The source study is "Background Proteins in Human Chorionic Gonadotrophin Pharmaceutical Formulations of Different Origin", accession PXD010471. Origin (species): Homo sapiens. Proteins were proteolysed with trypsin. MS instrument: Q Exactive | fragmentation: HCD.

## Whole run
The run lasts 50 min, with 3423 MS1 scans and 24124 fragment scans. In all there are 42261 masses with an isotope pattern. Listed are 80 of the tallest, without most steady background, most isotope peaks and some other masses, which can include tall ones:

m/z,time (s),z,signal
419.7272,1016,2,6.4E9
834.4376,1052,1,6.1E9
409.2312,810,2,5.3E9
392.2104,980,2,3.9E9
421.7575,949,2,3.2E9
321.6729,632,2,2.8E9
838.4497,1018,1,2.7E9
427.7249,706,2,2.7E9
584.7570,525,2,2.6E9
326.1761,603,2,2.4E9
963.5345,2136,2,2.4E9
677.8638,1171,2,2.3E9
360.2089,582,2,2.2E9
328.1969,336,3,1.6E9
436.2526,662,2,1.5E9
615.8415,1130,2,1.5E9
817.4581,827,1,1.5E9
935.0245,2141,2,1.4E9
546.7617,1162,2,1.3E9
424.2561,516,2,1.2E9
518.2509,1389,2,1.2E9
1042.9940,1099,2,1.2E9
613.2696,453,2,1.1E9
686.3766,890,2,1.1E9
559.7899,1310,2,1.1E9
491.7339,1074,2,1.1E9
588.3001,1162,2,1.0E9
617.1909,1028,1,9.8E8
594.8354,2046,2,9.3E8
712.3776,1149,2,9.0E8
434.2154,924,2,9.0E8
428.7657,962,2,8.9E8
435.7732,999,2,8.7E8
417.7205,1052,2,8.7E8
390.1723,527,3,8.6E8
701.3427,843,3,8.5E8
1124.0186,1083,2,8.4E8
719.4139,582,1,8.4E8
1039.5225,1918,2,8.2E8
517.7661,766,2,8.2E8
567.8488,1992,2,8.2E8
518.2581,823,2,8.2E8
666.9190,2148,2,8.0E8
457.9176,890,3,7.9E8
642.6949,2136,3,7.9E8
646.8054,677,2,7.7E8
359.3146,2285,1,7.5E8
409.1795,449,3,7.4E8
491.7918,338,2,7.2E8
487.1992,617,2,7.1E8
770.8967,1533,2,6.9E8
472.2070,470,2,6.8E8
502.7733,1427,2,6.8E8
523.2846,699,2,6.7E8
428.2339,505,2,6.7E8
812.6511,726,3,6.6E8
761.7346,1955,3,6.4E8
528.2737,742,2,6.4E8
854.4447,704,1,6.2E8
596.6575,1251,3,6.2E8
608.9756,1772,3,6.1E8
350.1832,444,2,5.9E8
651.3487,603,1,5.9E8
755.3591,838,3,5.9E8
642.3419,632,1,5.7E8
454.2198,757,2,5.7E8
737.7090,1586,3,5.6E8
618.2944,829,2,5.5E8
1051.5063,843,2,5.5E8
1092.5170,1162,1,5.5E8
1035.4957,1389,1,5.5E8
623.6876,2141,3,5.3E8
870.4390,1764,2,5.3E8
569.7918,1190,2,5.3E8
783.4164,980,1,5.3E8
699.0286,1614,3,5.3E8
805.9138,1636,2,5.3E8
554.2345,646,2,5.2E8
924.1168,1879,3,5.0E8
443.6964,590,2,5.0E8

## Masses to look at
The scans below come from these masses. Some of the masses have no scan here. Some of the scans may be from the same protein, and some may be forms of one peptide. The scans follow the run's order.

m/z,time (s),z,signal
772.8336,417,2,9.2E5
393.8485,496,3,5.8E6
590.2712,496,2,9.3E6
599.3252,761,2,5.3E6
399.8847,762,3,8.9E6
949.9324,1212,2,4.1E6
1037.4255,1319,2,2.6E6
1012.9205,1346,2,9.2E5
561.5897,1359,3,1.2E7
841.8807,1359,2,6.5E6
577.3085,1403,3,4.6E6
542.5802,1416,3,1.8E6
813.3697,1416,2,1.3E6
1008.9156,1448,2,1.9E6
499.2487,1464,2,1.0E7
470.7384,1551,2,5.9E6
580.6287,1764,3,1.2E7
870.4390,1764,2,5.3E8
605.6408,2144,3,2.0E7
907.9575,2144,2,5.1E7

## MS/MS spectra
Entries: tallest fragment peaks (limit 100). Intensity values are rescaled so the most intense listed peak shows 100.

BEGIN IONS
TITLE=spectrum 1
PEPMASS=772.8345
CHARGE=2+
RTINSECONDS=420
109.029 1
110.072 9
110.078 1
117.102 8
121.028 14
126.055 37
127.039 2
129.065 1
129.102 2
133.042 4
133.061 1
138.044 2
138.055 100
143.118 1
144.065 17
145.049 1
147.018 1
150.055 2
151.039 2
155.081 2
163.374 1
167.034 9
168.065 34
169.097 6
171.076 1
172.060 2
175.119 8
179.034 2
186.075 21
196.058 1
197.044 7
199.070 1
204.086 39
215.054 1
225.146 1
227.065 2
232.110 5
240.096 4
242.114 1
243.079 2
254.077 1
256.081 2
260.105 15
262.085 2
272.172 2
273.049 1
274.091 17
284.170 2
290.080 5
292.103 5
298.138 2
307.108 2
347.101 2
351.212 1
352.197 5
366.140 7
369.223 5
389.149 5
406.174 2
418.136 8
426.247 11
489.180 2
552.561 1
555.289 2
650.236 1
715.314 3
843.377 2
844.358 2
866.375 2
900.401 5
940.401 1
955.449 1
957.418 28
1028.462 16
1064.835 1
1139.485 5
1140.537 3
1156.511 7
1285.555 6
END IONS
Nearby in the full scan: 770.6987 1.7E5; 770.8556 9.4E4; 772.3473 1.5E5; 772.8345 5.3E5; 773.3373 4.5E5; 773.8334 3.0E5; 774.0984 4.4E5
Fragment assignments:
y1	175.119
y2	272.172
y3	369.223
y4	426.247
y5	555.289
y6	715.314
y8	843.377
y9	900.401
y10	957.418
y11	1028.462
y12	1156.511
y13	1285.555
b2	260.105
b3	389.149
y3-H2O	351.212
y3-NH3	352.197
y10-NH3	940.401
y12-NH3	1139.485
a2	232.110
int(C[Carbamidomethyl]EG)	347.101
int(C[Carbamidomethyl]EQ)	418.136
immonium C(cam)	133.042
Assignment: VC[Carbamidomethyl]EQAGGGAC[Carbamidomethyl]EGPPR - 0.99

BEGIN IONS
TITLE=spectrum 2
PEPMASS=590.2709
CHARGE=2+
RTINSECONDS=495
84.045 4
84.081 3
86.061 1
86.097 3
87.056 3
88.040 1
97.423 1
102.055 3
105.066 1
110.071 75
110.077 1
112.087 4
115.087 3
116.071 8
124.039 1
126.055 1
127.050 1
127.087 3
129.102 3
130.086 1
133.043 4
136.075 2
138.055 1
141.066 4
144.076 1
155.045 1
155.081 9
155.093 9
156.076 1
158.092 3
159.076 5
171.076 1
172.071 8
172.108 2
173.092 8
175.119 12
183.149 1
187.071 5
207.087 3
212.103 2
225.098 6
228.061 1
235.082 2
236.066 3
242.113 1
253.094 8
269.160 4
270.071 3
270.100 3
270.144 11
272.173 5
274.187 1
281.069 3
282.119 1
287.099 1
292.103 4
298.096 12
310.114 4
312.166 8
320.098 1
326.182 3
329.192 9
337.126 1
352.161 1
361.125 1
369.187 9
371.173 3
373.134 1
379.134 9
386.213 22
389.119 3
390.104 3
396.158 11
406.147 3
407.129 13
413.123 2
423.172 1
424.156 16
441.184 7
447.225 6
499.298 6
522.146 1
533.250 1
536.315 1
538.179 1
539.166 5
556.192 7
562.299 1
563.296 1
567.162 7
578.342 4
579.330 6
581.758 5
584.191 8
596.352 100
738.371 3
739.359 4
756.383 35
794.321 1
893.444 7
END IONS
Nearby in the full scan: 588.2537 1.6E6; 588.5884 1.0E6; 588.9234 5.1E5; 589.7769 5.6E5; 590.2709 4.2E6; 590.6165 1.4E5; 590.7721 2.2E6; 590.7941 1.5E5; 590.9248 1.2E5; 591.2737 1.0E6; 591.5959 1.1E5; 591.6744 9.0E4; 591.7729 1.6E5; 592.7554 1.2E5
Fragment assignments:
y1	175.119
y3	329.192
y4	386.213
y5	499.298
y6	596.352
y7	756.383
y8	893.444
y8 2+	447.225
y10 2+	533.250
b2	172.071
b3	287.099
b4	424.156
b5	584.191
b7	794.321
y1-NH3	158.092
y3-NH3	312.166
y4-NH3	369.187
y6-NH3	579.330
y7-NH3	739.359
b2-NH3	155.045
b3-NH3	270.071
b4-H2O	406.147
b4-NH3	407.129
b5-NH3	567.162
a1	87.056
a2	144.076
a5	556.192
prec-NH3 2+	581.758
int(GP-CO)	127.087
int(GP)	155.081
int(GPG)	212.103
int(DH-CO)	225.098
int(DH)	253.094
int(HC[Carbamidomethyl]-CO)	270.100
int(HC[Carbamidomethyl])	298.096
int(GDH)	310.114
int(C[Carbamidomethyl]PL)	371.173
int(DHC[Carbamidomethyl])	413.123
immonium L/I	86.097
immonium D	88.040
immonium H	110.071
immonium R-NH3	112.087
immonium C(cam)	133.043
Assignment: NGDHC[Carbamidomethyl]PLGPGR - 0.99

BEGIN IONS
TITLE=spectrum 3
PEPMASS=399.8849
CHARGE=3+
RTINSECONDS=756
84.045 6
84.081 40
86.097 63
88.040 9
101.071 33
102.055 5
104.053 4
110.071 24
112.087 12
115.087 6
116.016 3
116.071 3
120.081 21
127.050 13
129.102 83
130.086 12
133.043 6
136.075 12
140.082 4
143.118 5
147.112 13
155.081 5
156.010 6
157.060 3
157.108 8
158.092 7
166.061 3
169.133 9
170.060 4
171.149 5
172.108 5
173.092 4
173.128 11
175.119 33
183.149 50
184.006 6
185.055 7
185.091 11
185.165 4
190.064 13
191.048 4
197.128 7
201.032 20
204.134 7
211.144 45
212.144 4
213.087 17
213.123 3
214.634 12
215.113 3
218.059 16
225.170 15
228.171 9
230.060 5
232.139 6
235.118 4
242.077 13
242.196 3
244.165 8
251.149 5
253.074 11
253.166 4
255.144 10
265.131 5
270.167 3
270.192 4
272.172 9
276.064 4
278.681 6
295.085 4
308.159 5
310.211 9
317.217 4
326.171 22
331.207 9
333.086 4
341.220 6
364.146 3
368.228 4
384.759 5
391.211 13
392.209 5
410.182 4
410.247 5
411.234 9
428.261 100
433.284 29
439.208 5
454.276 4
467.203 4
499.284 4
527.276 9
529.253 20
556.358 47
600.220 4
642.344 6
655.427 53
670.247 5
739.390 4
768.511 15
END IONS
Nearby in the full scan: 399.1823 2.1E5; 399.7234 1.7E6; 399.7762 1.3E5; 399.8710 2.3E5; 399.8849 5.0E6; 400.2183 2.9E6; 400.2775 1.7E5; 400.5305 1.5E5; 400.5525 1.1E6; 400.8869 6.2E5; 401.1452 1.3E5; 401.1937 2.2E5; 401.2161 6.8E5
Fragment assignments:
y1	175.119
y2	232.139
y3	331.207
y4	428.261
y4 2+	214.634
y5	556.358
y5 2+	278.681
y6	655.427
y7	768.511
y7 2+	384.759
y8 2+	433.284
b2	218.059
b3	333.086
y1-H2O	157.108
y1-NH3	158.092
y2-NH3	215.113
y4-NH3	411.234
y5-NH3 2+	270.167
a2	190.064
int(PLV)	310.211
int(DPL)	326.171
immonium K-NH3	84.081
immonium L/I	86.097
immonium D	88.040
immonium R-NH3	112.087
immonium C(cam)	133.043
Assignment: GC[Carbamidomethyl]DPLVKPVGR - 0.99

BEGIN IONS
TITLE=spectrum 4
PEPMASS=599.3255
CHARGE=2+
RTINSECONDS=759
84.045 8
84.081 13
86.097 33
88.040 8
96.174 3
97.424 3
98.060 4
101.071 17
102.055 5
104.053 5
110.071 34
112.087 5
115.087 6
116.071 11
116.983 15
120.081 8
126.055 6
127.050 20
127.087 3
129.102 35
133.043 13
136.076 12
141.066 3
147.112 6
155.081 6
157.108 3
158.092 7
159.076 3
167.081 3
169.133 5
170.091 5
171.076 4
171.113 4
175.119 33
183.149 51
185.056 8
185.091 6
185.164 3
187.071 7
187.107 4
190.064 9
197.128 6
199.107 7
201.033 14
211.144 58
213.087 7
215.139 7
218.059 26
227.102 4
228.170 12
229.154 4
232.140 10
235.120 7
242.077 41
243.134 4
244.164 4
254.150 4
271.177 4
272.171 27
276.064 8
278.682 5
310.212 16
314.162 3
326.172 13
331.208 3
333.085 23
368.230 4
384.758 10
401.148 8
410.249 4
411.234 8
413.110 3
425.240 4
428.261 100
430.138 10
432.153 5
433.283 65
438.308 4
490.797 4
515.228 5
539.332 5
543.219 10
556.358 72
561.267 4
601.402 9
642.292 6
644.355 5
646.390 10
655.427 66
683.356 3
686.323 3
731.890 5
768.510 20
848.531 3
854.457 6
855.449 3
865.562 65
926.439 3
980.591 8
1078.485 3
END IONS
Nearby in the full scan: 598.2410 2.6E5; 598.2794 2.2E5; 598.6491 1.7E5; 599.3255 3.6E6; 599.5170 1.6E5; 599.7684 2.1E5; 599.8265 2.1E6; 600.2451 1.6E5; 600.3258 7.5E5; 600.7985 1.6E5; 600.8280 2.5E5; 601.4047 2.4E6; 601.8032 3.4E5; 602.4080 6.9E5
Same neutral mass as scan 3, in a different charge state and at about the same time. Recurring here: scan 3's y3, y4, y5, y5 2+, y6, y7, y7 2+ and y8 2+.
Fragment assignments:
y1	175.119
y2	232.140
y3	331.208
y4	428.261
y5	556.358
y5 2+	278.682
y6	655.427
y7	768.510
y7 2+	384.758
y8	865.562
y8 2+	433.283
y9	980.591
y9 2+	490.797
b2	218.059
b3	333.085
b4	430.138
b5	543.219
b6	642.292
y1-H2O	157.108
y1-NH3	158.092
y4-H2O	410.249
y4-NH3	411.234
y5-NH3	539.332
y8-NH3	848.531
a2	190.064
a5	515.228
int(PV-CO)	169.133
int(PL-CO)	183.149
int(DP-CO)	185.091
int(PV)	197.128
int(PL)	211.144
int(DP)	213.087
int(VK)	228.170
int(PVG)	254.150
int(C[Carbamidomethyl]D)	276.064
int(PLV)	310.212
int(DPL)	326.172
int(DPLV)	425.240
int(PLVK)	438.308
immonium K-NH3	84.081
immonium L/I	86.097
immonium D	88.040
immonium R-NH3	112.087
immonium C(cam)	133.043
Assignment: GC[Carbamidomethyl]DPLVKPVGR - 0.99

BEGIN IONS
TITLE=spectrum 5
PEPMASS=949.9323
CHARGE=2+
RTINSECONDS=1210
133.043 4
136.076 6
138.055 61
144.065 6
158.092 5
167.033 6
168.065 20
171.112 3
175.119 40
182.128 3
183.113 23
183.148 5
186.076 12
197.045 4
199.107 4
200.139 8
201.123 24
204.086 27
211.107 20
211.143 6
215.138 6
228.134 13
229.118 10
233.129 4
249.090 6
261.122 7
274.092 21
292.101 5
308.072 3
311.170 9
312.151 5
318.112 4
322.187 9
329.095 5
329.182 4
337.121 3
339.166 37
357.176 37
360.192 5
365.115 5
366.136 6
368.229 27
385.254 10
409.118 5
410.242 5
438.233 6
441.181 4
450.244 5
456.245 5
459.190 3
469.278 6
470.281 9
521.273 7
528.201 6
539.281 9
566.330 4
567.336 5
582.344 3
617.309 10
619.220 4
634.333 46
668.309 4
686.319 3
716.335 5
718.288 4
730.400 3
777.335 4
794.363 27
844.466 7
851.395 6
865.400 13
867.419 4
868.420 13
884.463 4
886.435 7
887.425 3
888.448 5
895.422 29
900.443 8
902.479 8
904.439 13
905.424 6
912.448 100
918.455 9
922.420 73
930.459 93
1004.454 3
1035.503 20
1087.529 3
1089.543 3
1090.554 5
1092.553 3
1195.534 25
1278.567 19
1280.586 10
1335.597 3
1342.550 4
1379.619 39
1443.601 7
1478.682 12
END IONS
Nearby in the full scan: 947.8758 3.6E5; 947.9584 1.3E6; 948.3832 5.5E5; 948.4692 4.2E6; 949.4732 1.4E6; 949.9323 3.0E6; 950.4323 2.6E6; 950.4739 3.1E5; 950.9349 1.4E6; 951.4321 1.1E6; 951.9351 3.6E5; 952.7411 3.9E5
Fragment assignments:
y1	175.119
y2	322.187
y3	450.244
y5	634.333
y6	794.363
y7	865.400
y8	922.420
y9	1035.503
y10	1195.534
y12	1443.601
b2	229.118
b3	357.176
b4	456.245
y1-NH3	158.092
y5-NH3	617.309
y6-NH3	777.335
y11-CH4SO	1278.567
y12-CH4SO	1379.619
y13-CH4SO	1478.682
b2-H2O	211.107
b3-H2O	339.166
b4-H2O	438.233
b5-H2O	539.281
b6-H2O	686.319
a2	201.123
a3	329.182
int(TM[Oxidation]C[Carbamidomethyl])	409.118
immonium C(cam)	133.043
Assignment: EVQVTM[Oxidation]C[Carbamidomethyl]IGAC[Carbamidomethyl]PSQFR - 0.99

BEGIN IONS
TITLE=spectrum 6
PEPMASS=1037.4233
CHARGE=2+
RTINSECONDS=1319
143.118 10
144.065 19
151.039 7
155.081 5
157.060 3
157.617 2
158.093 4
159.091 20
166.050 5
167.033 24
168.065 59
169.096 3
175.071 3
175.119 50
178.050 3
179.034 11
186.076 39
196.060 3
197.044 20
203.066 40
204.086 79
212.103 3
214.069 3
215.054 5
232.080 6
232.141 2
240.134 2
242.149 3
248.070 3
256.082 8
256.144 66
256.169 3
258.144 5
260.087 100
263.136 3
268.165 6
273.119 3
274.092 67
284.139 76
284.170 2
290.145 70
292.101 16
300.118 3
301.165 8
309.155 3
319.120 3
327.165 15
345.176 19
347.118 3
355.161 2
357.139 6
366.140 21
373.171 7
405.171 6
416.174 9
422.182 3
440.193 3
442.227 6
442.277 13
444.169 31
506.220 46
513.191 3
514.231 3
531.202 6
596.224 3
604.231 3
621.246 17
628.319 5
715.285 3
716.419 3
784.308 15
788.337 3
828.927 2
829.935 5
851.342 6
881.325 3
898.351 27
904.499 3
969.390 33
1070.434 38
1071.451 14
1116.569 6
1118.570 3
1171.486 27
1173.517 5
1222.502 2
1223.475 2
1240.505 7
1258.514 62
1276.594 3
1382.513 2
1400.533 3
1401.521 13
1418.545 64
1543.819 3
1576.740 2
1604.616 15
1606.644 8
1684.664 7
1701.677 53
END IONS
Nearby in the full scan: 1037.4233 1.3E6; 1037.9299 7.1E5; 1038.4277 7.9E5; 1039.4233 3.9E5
Fragment assignments:
y1	175.119
y2	290.145
y3	405.171
y4	506.220
y5	621.246
y6	784.308
y7	898.351
y8	969.390
y9	1070.434
y10	1171.486
y11	1258.514
y12	1418.545
y13	1604.616
y14	1701.677
y14 2+	851.342
b2	203.066
b3	260.087
b4	373.171
y1-NH3	158.093
y2-NH3	273.119
y7-NH3	881.325
y11-H2O	1240.505
y12-H2O	1400.533
y12-NH3	1401.521
y14-NH3	1684.664
b4-H2O	355.161
a2	175.071
a4	345.176
int(C[Carbamidomethyl]S)	248.070
int(PW-CO)	256.144
int(GLP)	268.165
int(PW)	284.139
int(WC[Carbamidomethyl]-CO)	319.120
int(WC[Carbamidomethyl])	347.118
int(PWC[Carbamidomethyl])	444.169
int(PWC[Carbamidomethyl]S)	531.202
immonium W	159.091
Assignment: SDGLPWC[Carbamidomethyl]STTANYDTDDR - 0.99

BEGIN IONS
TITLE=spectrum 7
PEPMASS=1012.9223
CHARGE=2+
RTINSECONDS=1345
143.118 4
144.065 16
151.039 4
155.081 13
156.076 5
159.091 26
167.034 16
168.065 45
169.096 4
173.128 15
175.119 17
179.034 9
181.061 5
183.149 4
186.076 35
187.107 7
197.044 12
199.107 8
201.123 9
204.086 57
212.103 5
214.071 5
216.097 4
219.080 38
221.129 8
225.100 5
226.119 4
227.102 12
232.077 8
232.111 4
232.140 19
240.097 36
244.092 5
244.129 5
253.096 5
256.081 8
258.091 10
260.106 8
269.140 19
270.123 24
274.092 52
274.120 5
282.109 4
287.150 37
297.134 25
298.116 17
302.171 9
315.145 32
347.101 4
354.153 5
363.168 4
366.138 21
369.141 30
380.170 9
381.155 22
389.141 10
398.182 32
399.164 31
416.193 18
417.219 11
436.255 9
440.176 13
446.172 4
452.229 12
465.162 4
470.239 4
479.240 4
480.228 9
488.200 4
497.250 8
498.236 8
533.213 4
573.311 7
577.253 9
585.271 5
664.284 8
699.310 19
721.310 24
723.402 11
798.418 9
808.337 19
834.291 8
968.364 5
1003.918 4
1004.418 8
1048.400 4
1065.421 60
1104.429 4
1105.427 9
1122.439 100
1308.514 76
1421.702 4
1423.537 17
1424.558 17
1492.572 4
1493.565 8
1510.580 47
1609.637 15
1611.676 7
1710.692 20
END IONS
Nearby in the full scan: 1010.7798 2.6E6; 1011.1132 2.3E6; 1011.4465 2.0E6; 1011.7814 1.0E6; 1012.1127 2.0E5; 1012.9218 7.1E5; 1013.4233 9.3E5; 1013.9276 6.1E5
Fragment assignments:
y1	175.119
y2	232.140
y4	417.219
y5	577.253
y6	664.284
y7	721.310
y8	808.337
y9	968.364
y10	1065.421
y10 2+	533.213
y11	1122.439
y12	1308.514
y13	1423.537
y14	1510.580
y15	1609.637
y16	1710.692
b2	315.145
b3	416.193
y10-NH3	1048.400
y11-H2O	1104.429
y14-H2O	1492.572
y14-NH3	1493.565
b2-H2O	297.134
b2-NH3	298.116
b3-H2O	398.182
b3-NH3	399.164
b4-H2O	497.250
b4-NH3	498.236
b5-NH3	585.271
b6-H2O	699.310
a2	287.150
prec-H2O 2+	1003.918
int(GP)	155.081
int(VS-H2O)	169.096
int(TV-CO)	173.128
int(VS)	187.107
int(TV)	201.123
int(PC[Carbamidomethyl])	258.091
immonium W	159.091
prec-H2O 2+ iso1	1004.418
Assignment: QWTVSDWGPC[Carbamidomethyl]SGSC[Carbamidomethyl]GQGR - 0.99

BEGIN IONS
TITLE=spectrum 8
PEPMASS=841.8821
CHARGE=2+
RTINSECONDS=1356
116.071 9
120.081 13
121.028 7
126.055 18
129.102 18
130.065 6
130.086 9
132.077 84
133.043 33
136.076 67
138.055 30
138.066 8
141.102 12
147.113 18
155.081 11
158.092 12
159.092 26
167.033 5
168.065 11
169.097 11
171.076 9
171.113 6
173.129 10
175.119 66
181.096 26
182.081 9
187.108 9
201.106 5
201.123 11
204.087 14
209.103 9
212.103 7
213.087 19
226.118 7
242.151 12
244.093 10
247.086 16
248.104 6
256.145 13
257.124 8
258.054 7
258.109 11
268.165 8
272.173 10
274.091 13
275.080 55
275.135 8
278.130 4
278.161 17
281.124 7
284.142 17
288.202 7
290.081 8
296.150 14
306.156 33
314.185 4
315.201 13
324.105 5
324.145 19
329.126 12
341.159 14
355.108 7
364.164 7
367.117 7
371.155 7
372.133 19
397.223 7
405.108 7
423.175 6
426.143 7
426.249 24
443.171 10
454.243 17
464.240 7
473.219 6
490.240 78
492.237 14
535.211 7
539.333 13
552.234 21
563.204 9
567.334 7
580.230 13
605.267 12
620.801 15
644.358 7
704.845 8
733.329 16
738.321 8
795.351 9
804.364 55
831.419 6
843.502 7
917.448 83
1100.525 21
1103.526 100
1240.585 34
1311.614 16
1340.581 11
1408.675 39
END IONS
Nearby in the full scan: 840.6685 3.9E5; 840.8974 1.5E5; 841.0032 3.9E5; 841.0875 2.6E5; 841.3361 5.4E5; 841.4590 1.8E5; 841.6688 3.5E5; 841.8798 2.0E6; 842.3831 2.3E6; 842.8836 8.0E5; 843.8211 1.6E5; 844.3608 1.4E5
Fragment assignments:
y1	175.119
y3	490.240
y4	605.267
y5	733.329
y6	804.364
y7	917.448
y8	1103.526
y9	1240.585
y9 2+	620.801
y10	1311.614
y11	1408.675
y11 2+	704.845
b2	275.080
b3	372.133
b4	443.171
b5	580.230
y1-NH3	158.092
y3-NH3	473.219
b2-NH3	258.054
b3-NH3	355.108
b4-NH3	426.143
b5-NH3	563.204
a2	247.086
a5	552.234
int(PA-CO)	141.102
int(PA)	169.097
int(AH)	209.103
int(QD)	244.093
int(HW-CO)	296.150
int(PAH)	306.156
int(HW)	324.145
int(C[Carbamidomethyl]PA)	329.126
int(PAHW)	492.237
immonium C(cam)	133.043
immonium W	159.092
Assignment: NC[Carbamidomethyl]PAHWLAQDWER - 0.99

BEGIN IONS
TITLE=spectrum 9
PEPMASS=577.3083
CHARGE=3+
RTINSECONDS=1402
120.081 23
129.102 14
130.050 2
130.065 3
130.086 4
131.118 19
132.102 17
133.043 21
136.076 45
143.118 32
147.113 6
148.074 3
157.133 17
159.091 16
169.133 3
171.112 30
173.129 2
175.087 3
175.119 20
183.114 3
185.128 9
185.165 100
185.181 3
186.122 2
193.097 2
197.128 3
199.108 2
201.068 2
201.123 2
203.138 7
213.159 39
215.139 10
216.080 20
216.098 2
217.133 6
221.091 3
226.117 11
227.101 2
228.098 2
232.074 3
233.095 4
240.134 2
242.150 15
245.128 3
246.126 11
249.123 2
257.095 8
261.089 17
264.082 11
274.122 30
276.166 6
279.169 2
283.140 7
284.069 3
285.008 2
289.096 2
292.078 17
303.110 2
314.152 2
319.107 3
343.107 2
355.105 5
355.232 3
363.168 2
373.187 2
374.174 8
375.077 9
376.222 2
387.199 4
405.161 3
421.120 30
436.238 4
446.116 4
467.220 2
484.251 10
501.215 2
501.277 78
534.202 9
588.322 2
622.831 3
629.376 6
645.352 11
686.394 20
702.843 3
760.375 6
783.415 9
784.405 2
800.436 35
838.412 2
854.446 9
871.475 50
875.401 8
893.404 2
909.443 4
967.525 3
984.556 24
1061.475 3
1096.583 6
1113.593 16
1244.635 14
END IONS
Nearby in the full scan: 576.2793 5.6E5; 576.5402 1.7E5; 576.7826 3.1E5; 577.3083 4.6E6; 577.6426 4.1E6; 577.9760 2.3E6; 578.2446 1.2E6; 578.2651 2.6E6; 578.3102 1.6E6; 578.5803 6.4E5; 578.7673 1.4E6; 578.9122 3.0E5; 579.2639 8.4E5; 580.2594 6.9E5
Fragment assignments:
y1	175.119
y2	276.166
y4	501.277
y5	629.376
y6	686.394
y7	800.436
y8	871.475
y8 2+	436.238
y9	984.556
y10	1113.593
y11	1244.635
y11 2+	622.831
y12 2+	702.843
b2	213.159
y3-NH3	387.199
y4-NH3	484.251
y7-NH3	783.415
y8-NH3	854.446
y9-NH3	967.525
y10-NH3	1096.583
a2	185.165
int(LA-CO)	157.133
int(LA)	185.128
int(GK)	186.122
int(PQ)	226.117
int(ME-CO)	233.095
int(LC[Carbamidomethyl]-CO)	246.126
int(ME)	261.089
int(C[Carbamidomethyl]M-CO)	264.082
int(LC[Carbamidomethyl])	274.122
int(C[Carbamidomethyl]M)	292.078
int(MEL)	374.174
int(LC[Carbamidomethyl]M)	405.161
int(C[Carbamidomethyl]ME)	421.120
int(LC[Carbamidomethyl]ME)	534.202
immonium C(cam)	133.043
Assignment: LVLC[Carbamidomethyl]MELANGKPQTR - 0.99

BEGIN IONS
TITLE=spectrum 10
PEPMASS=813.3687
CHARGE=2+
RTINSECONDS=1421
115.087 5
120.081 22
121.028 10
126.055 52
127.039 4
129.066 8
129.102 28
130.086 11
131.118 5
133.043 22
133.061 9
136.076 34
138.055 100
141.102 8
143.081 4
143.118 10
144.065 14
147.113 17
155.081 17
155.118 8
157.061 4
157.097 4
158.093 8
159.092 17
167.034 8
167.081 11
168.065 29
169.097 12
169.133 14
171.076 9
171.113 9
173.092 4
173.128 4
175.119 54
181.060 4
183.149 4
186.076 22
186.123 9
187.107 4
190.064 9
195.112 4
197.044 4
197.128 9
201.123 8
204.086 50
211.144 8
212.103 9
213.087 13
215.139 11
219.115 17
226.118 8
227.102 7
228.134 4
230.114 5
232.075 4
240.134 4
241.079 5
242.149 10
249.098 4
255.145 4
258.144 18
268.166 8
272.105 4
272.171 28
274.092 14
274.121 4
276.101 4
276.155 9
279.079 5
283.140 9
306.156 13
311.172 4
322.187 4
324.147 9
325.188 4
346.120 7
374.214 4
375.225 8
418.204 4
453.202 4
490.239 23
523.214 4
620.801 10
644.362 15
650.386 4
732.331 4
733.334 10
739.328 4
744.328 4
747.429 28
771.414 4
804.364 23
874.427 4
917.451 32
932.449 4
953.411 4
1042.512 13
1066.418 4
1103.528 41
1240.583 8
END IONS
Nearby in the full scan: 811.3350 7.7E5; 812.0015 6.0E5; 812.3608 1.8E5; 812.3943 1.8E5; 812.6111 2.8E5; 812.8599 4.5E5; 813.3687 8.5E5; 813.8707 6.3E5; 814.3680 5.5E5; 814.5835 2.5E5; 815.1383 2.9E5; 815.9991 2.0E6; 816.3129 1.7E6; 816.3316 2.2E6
Against scan 8, the neutral mass is about 57.03 Da lighter. Shared peaks include scan 8's y1, y3, y5, y6, y7, y8, y9 and y9 2+. Moved by the same mass: that scan's b5 to 523.214.
Fragment assignments:
y1	175.119
y3	490.239
y5	733.334
y6	804.364
y7	917.451
y8	1103.528
y9	1240.583
y9 2+	620.801
b5	523.214
y1-NH3	158.093
a2	190.064
immonium W	159.092
Assignment: NCPAHWLAQDWER - 0.98

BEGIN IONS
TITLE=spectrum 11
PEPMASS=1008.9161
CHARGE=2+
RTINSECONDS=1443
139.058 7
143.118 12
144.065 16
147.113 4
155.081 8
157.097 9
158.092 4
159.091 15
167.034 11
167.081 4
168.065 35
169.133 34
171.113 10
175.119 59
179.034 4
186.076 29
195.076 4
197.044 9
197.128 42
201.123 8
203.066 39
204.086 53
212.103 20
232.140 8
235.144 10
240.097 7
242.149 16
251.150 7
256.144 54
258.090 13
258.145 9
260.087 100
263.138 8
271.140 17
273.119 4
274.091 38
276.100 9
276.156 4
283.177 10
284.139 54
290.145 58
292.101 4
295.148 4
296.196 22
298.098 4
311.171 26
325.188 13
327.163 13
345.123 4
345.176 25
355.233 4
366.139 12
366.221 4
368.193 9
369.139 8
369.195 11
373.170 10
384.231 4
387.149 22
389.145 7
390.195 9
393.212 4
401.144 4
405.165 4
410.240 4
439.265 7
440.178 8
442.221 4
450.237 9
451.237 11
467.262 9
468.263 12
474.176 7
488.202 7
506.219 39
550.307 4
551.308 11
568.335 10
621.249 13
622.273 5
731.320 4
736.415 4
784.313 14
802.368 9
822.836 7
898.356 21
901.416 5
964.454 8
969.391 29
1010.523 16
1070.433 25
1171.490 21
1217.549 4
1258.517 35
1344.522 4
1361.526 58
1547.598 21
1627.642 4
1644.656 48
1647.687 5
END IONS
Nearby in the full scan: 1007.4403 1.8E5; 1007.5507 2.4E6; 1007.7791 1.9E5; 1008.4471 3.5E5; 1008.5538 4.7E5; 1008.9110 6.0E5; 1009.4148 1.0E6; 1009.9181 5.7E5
Relative to scan 6, this peptide measures about 57.01 Da lighter. Shared peaks include scan 6's y4, y5, y6, y7, y8, y9, y10 and y11. Shifted by that mass, divided by the ion's charge: scan 6's y12 to 1361.526, y13 to 1547.598, y14 to 1644.656, y14 2+ to 822.836.
Fragment assignments:
y1	175.119
y2	290.145
y3	405.165
y4	506.219
y5	621.249
y6	784.313
y7	898.356
y8	969.391
y9	1070.433
y10	1171.490
y11	1258.517
y12	1361.526
y13	1547.598
y14	1644.656
y14 2+	822.836
b2	203.066
b3	260.087
b4	373.170
y1-NH3	158.092
y2-NH3	273.119
y4-H2O	488.202
y12-NH3	1344.522
y14-NH3	1627.642
a4	345.176
int(GL-CO)	143.118
int(GL)	171.113
int(PW-CO)	256.144
int(PW)	284.139
int(PWC)	387.149
immonium W	159.091
Assignment: SDGLPWCSTTANYDTDDR - 0.99

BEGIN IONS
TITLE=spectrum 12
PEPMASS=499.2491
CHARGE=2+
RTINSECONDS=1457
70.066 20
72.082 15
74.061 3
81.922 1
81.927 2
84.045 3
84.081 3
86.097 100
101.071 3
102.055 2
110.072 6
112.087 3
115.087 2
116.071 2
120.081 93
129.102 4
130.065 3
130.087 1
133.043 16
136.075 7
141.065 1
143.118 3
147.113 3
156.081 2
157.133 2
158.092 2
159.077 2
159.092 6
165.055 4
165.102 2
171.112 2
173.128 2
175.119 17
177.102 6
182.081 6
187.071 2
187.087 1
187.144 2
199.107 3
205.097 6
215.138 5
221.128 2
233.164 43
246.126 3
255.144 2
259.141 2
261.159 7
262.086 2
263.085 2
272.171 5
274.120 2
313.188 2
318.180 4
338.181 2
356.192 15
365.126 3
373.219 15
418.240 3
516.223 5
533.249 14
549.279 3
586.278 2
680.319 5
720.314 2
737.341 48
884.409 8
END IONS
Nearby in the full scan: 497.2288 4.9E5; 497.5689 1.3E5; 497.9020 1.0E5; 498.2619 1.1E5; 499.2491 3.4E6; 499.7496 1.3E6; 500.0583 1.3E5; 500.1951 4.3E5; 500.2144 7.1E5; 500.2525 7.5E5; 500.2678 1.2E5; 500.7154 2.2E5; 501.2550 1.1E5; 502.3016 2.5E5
Fragment assignments:
y1	175.119
y3	373.219
y4	533.249
y5	680.319
y6	737.341
y7	884.409
b2	261.159
b3	318.180
y1-NH3	158.092
y2-NH3	259.141
y3-NH3	356.192
y4-NH3	516.223
y6-NH3	720.314
a2	233.164
int(PT-CO)	171.112
int(FG-CO)	177.102
int(PT)	199.107
int(FG)	205.097
int(GFC[Carbamidomethyl])	365.126
immonium P	70.066
immonium T	74.061
immonium L/I	86.097
immonium R-NH3	112.087
immonium F	120.081
immonium C(cam)	133.043
Assignment: LFGFC[Carbamidomethyl]PTR - 0.99

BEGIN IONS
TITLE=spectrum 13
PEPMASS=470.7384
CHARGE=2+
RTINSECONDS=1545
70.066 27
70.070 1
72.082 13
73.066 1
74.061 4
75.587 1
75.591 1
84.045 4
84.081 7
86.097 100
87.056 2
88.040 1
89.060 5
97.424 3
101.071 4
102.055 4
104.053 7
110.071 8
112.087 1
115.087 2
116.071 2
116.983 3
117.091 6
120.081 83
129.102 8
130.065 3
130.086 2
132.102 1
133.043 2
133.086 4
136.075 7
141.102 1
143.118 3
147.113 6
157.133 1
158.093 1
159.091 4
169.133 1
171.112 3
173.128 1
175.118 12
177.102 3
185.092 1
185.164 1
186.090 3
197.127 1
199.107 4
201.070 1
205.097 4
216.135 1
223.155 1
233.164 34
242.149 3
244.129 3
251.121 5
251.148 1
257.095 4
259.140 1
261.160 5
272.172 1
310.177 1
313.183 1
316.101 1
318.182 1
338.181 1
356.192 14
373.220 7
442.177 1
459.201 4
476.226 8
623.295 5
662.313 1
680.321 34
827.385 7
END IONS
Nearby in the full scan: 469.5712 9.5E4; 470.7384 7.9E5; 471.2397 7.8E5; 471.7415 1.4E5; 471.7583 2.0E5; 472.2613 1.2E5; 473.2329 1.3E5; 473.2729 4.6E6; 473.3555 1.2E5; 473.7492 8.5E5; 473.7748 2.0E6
Compared with scan 12, the neutral mass is about 57.02 Da lighter. The peaks in common include scan 12's b2, b3, y1 and y3. Moved by the same mass: that scan's y4 to 476.226, y5 to 623.295, y6 to 680.321, y7 to 827.385.
Fragment assignments:
y1	175.118
y3	373.220
y4	476.226
y5	623.295
y6	680.321
y7	827.385
b2	261.160
b3	318.182
y1-NH3	158.093
y2-NH3	259.140
y3-NH3	356.192
y4-NH3	459.201
y6-H2O	662.313
a2	233.164
int(PT-CO)	171.112
int(FG-CO)	177.102
int(PT)	199.107
int(CP)	201.070
int(FG)	205.097
immonium P	70.066
immonium T	74.061
immonium L/I	86.097
immonium R-NH3	112.087
immonium F	120.081
Assignment: LFGFCPTR - 0.99

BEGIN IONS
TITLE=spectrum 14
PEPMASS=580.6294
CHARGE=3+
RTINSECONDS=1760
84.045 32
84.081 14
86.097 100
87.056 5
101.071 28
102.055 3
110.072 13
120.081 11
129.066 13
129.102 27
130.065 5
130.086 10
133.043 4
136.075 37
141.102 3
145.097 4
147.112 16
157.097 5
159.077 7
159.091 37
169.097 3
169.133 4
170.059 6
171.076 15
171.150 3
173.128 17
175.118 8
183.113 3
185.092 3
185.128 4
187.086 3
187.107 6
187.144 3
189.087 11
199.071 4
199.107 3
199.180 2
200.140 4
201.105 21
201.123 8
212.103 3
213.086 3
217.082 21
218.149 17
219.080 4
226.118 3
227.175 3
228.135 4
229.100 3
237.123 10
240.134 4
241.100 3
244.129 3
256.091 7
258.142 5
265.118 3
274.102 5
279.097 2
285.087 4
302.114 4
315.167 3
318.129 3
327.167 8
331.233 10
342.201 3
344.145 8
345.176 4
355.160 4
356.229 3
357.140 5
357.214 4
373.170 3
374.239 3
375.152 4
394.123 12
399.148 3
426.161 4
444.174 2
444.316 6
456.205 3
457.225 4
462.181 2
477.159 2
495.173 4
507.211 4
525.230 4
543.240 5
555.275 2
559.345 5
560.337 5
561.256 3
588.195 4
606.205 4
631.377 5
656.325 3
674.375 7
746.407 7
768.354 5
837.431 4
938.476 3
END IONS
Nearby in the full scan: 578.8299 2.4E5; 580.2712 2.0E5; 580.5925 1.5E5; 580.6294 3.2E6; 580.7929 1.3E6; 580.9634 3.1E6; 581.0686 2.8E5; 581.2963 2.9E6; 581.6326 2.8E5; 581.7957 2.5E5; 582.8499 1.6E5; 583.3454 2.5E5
Fragment assignments:
y1	147.112
y2	218.149
y3	331.233
y4	444.316
y5	559.345
y6	674.375
y7	837.431
y8	938.476
b2	217.082
b3	318.129
b4	375.152
b6	561.256
y1-H2O	129.102
y1-NH3	130.086
y2-H2O	200.140
y2-NH3	201.123
b2-H2O	199.071
b4-H2O	357.140
b5-H2O	456.205
b6-H2O	543.240
b7-H2O	656.325
a2	189.087
int(GVS-H2O)	226.118
int(TGV-H2O)	240.134
int(GVS)	244.129
int(DTG-H2O)	256.091
int(TGV)	258.142
int(DTG)	274.102
int(DLL)	342.201
int(DDL)	344.145
int(TGVS)	345.176
int(GVSL)	357.214
int(DTGV)	373.170
int(YDD)	394.123
int(DDLL)	457.225
int(TYDD)	495.173
int(YDDL)	507.211
immonium Q-NH3	84.045
immonium K-NH3	84.081
immonium L/I	86.097
immonium Q	101.071
immonium Y	136.075
Assignment: TDTGVSLQTYDDLLAK - 0.99

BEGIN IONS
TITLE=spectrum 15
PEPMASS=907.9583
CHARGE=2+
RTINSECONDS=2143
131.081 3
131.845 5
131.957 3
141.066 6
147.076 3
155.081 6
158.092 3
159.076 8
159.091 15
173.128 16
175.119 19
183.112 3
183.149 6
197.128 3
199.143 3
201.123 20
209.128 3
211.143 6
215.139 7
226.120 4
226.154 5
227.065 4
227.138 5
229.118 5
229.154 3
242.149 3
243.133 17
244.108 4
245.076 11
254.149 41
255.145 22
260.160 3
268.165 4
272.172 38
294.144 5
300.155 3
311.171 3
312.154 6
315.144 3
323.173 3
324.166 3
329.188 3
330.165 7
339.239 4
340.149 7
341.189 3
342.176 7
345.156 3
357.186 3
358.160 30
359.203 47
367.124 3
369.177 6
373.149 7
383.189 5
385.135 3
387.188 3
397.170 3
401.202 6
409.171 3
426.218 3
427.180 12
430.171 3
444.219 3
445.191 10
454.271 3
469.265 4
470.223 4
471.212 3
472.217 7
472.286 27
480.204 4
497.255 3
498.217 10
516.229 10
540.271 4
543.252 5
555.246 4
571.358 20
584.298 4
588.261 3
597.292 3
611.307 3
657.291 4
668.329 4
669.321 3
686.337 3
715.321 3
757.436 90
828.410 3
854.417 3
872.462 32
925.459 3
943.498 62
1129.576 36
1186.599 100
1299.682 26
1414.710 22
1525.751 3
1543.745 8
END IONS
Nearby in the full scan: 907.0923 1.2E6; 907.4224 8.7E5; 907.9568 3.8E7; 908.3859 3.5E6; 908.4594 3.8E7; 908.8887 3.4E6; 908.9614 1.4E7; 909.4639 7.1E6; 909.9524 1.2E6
Fragment assignments:
y1	175.119
y2	272.172
y3	359.203
y4	472.286
y5	571.358
y6	757.436
y7	872.462
y8	943.498
y9	1129.576
y10	1186.599
y11	1299.682
y12	1414.710
b2	159.076
b4	401.202
b5	516.229
b7	686.337
b14	1543.745
y1-NH3	158.092
y2-NH3	255.145
y3-H2O	341.189
y3-NH3	342.176
b2-H2O	141.066
b3-H2O	254.149
b4-H2O	383.189
b5-H2O	498.217
b6-H2O	611.307
b7-H2O	668.329
a2	131.081
int(SL-CO)	173.128
int(SL-H2O)	183.112
int(SL)	201.123
int(LE-CO)	215.139
int(ED-H2O)	227.065
int(DL)	229.118
int(LE)	243.133
int(GW)	244.108
int(ED)	245.076
int(SLE-H2O)	312.154
int(GWA)	315.144
int(SLE)	330.165
int(LED-H2O)	340.149
int(LED)	358.160
int(WAD)	373.149
int(GWAD)	430.171
int(SLED)	445.191
int(DLGW)	472.217
immonium W	159.091
Assignment: ASLEDLGWADWVLSPR - 0.99

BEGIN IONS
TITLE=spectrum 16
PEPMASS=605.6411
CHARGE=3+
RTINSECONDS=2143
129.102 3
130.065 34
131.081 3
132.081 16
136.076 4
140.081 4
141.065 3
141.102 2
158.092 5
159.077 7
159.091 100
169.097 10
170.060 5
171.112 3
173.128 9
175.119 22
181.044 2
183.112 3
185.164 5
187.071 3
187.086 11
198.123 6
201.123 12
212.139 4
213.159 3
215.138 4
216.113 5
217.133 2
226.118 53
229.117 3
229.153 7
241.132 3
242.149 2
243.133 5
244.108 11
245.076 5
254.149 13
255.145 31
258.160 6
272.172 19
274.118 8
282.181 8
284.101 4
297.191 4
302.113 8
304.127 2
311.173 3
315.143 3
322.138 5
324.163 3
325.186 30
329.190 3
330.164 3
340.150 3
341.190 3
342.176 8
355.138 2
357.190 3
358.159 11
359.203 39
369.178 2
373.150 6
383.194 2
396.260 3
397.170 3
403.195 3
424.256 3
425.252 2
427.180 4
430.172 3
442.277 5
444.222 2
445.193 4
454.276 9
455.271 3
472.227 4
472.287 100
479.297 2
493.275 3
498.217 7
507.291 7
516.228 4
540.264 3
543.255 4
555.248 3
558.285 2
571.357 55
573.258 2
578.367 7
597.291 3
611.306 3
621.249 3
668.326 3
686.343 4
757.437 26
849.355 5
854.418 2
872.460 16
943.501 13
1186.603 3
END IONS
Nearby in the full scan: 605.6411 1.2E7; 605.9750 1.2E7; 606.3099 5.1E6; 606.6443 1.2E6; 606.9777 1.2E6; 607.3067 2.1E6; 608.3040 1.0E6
The same neutral mass as scan 15, at another charge and at about the same time. Shared peaks include that scan's y2, y3, y4, y5, y6, y7, y8 and y10.
Fragment assignments:
y1	175.119
y2	272.172
y3	359.203
y4	472.287
y5	571.357
y6	757.437
y7	872.460
y8	943.501
y10	1186.603
b2	159.077
b5	516.228
b7	686.343
y1-NH3	158.092
y2-NH3	255.145
y3-H2O	341.190
y3-NH3	342.176
y4-H2O	454.276
b2-H2O	141.065
b3-H2O	254.149
b4-H2O	383.194
b5-H2O	498.217
b6-H2O	611.306
b7-H2O	668.326
b8-H2O	854.418
a2	131.081
int(LG)	171.112
int(SL-CO)	173.128
int(SL-H2O)	183.112
int(VL-CO)	185.164
int(AD)	187.071
int(SL)	201.123
int(VL)	213.159
int(LE-CO)	215.138
int(GW-CO)	216.113
int(DL)	229.117
int(LE)	243.133
int(GW)	244.108
int(ED)	245.076
int(DW-CO)	274.118
int(DW)	302.113
int(GWA)	315.143
int(SLE)	330.164
int(LED-H2O)	340.150
int(LGW)	357.190
int(LED)	358.159
int(WAD)	373.150
int(GWAD)	430.172
int(SLED)	445.193
immonium W	159.091
Assignment: ASLEDLGWADWVLSPR - 0.99

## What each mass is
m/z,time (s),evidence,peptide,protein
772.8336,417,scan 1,VC[Carbamidomethyl]EQAGGGAC[Carbamidomethyl]EGPPR,ADAMTSL2
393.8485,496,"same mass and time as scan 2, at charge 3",NGDHC[Carbamidomethyl]PLGPGR,GDF15
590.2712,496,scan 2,NGDHC[Carbamidomethyl]PLGPGR,GDF15
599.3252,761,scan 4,GC[Carbamidomethyl]DPLVKPVGR,ADAMTSL2
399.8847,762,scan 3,GC[Carbamidomethyl]DPLVKPVGR,ADAMTSL2
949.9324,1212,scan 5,EVQVTM[Oxidation]C[Carbamidomethyl]IGAC[Carbamidomethyl]PSQFR,GDF15
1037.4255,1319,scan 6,SDGLPWC[Carbamidomethyl]STTANYDTDDR,MMP9
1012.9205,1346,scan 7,QWTVSDWGPC[Carbamidomethyl]SGSC[Carbamidomethyl]GQGR,ADAMTSL2
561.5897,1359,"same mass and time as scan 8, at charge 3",NC[Carbamidomethyl]PAHWLAQDWER,ADAMTSL2
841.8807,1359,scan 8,NC[Carbamidomethyl]PAHWLAQDWER,ADAMTSL2
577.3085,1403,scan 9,LVLC[Carbamidomethyl]MELANGKPQTR,ADAMTSL2
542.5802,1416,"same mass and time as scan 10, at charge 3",NCPAHWLAQDWER,ADAMTSL2
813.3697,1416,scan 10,NCPAHWLAQDWER,ADAMTSL2
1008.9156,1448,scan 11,SDGLPWCSTTANYDTDDR,MMP9
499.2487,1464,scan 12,LFGFC[Carbamidomethyl]PTR,MMP9
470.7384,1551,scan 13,LFGFCPTR,MMP9
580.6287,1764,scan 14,TDTGVSLQTYDDLLAK,GDF15
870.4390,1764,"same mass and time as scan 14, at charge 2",TDTGVSLQTYDDLLAK,GDF15
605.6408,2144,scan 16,ASLEDLGWADWVLSPR,GDF15
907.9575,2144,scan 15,ASLEDLGWADWVLSPR,GDF15

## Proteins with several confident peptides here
- Scans 1, 3, 4, 7, 8, 9 and 10: 5 peptides of ADAMTS-like protein 2 (ADAMTSL2, Q86TH1). These scans cover residues 406-420, 740-757, 793-805, 818-832 and 889-899 of its 951 residues.
- Scans 2, 5, 14, 15 and 16: 4 peptides of Growth/differentiation factor 15 (GDF15, Q99988). These scans cover residues 199-209, 218-249 and 288-303 of its 308 residues.
- Scans 6, 11, 12 and 13: 2 peptides of Matrix metalloproteinase-9 (MMP9, P14780). These scans cover residues 250-267 and 325-332 of its 707 residues.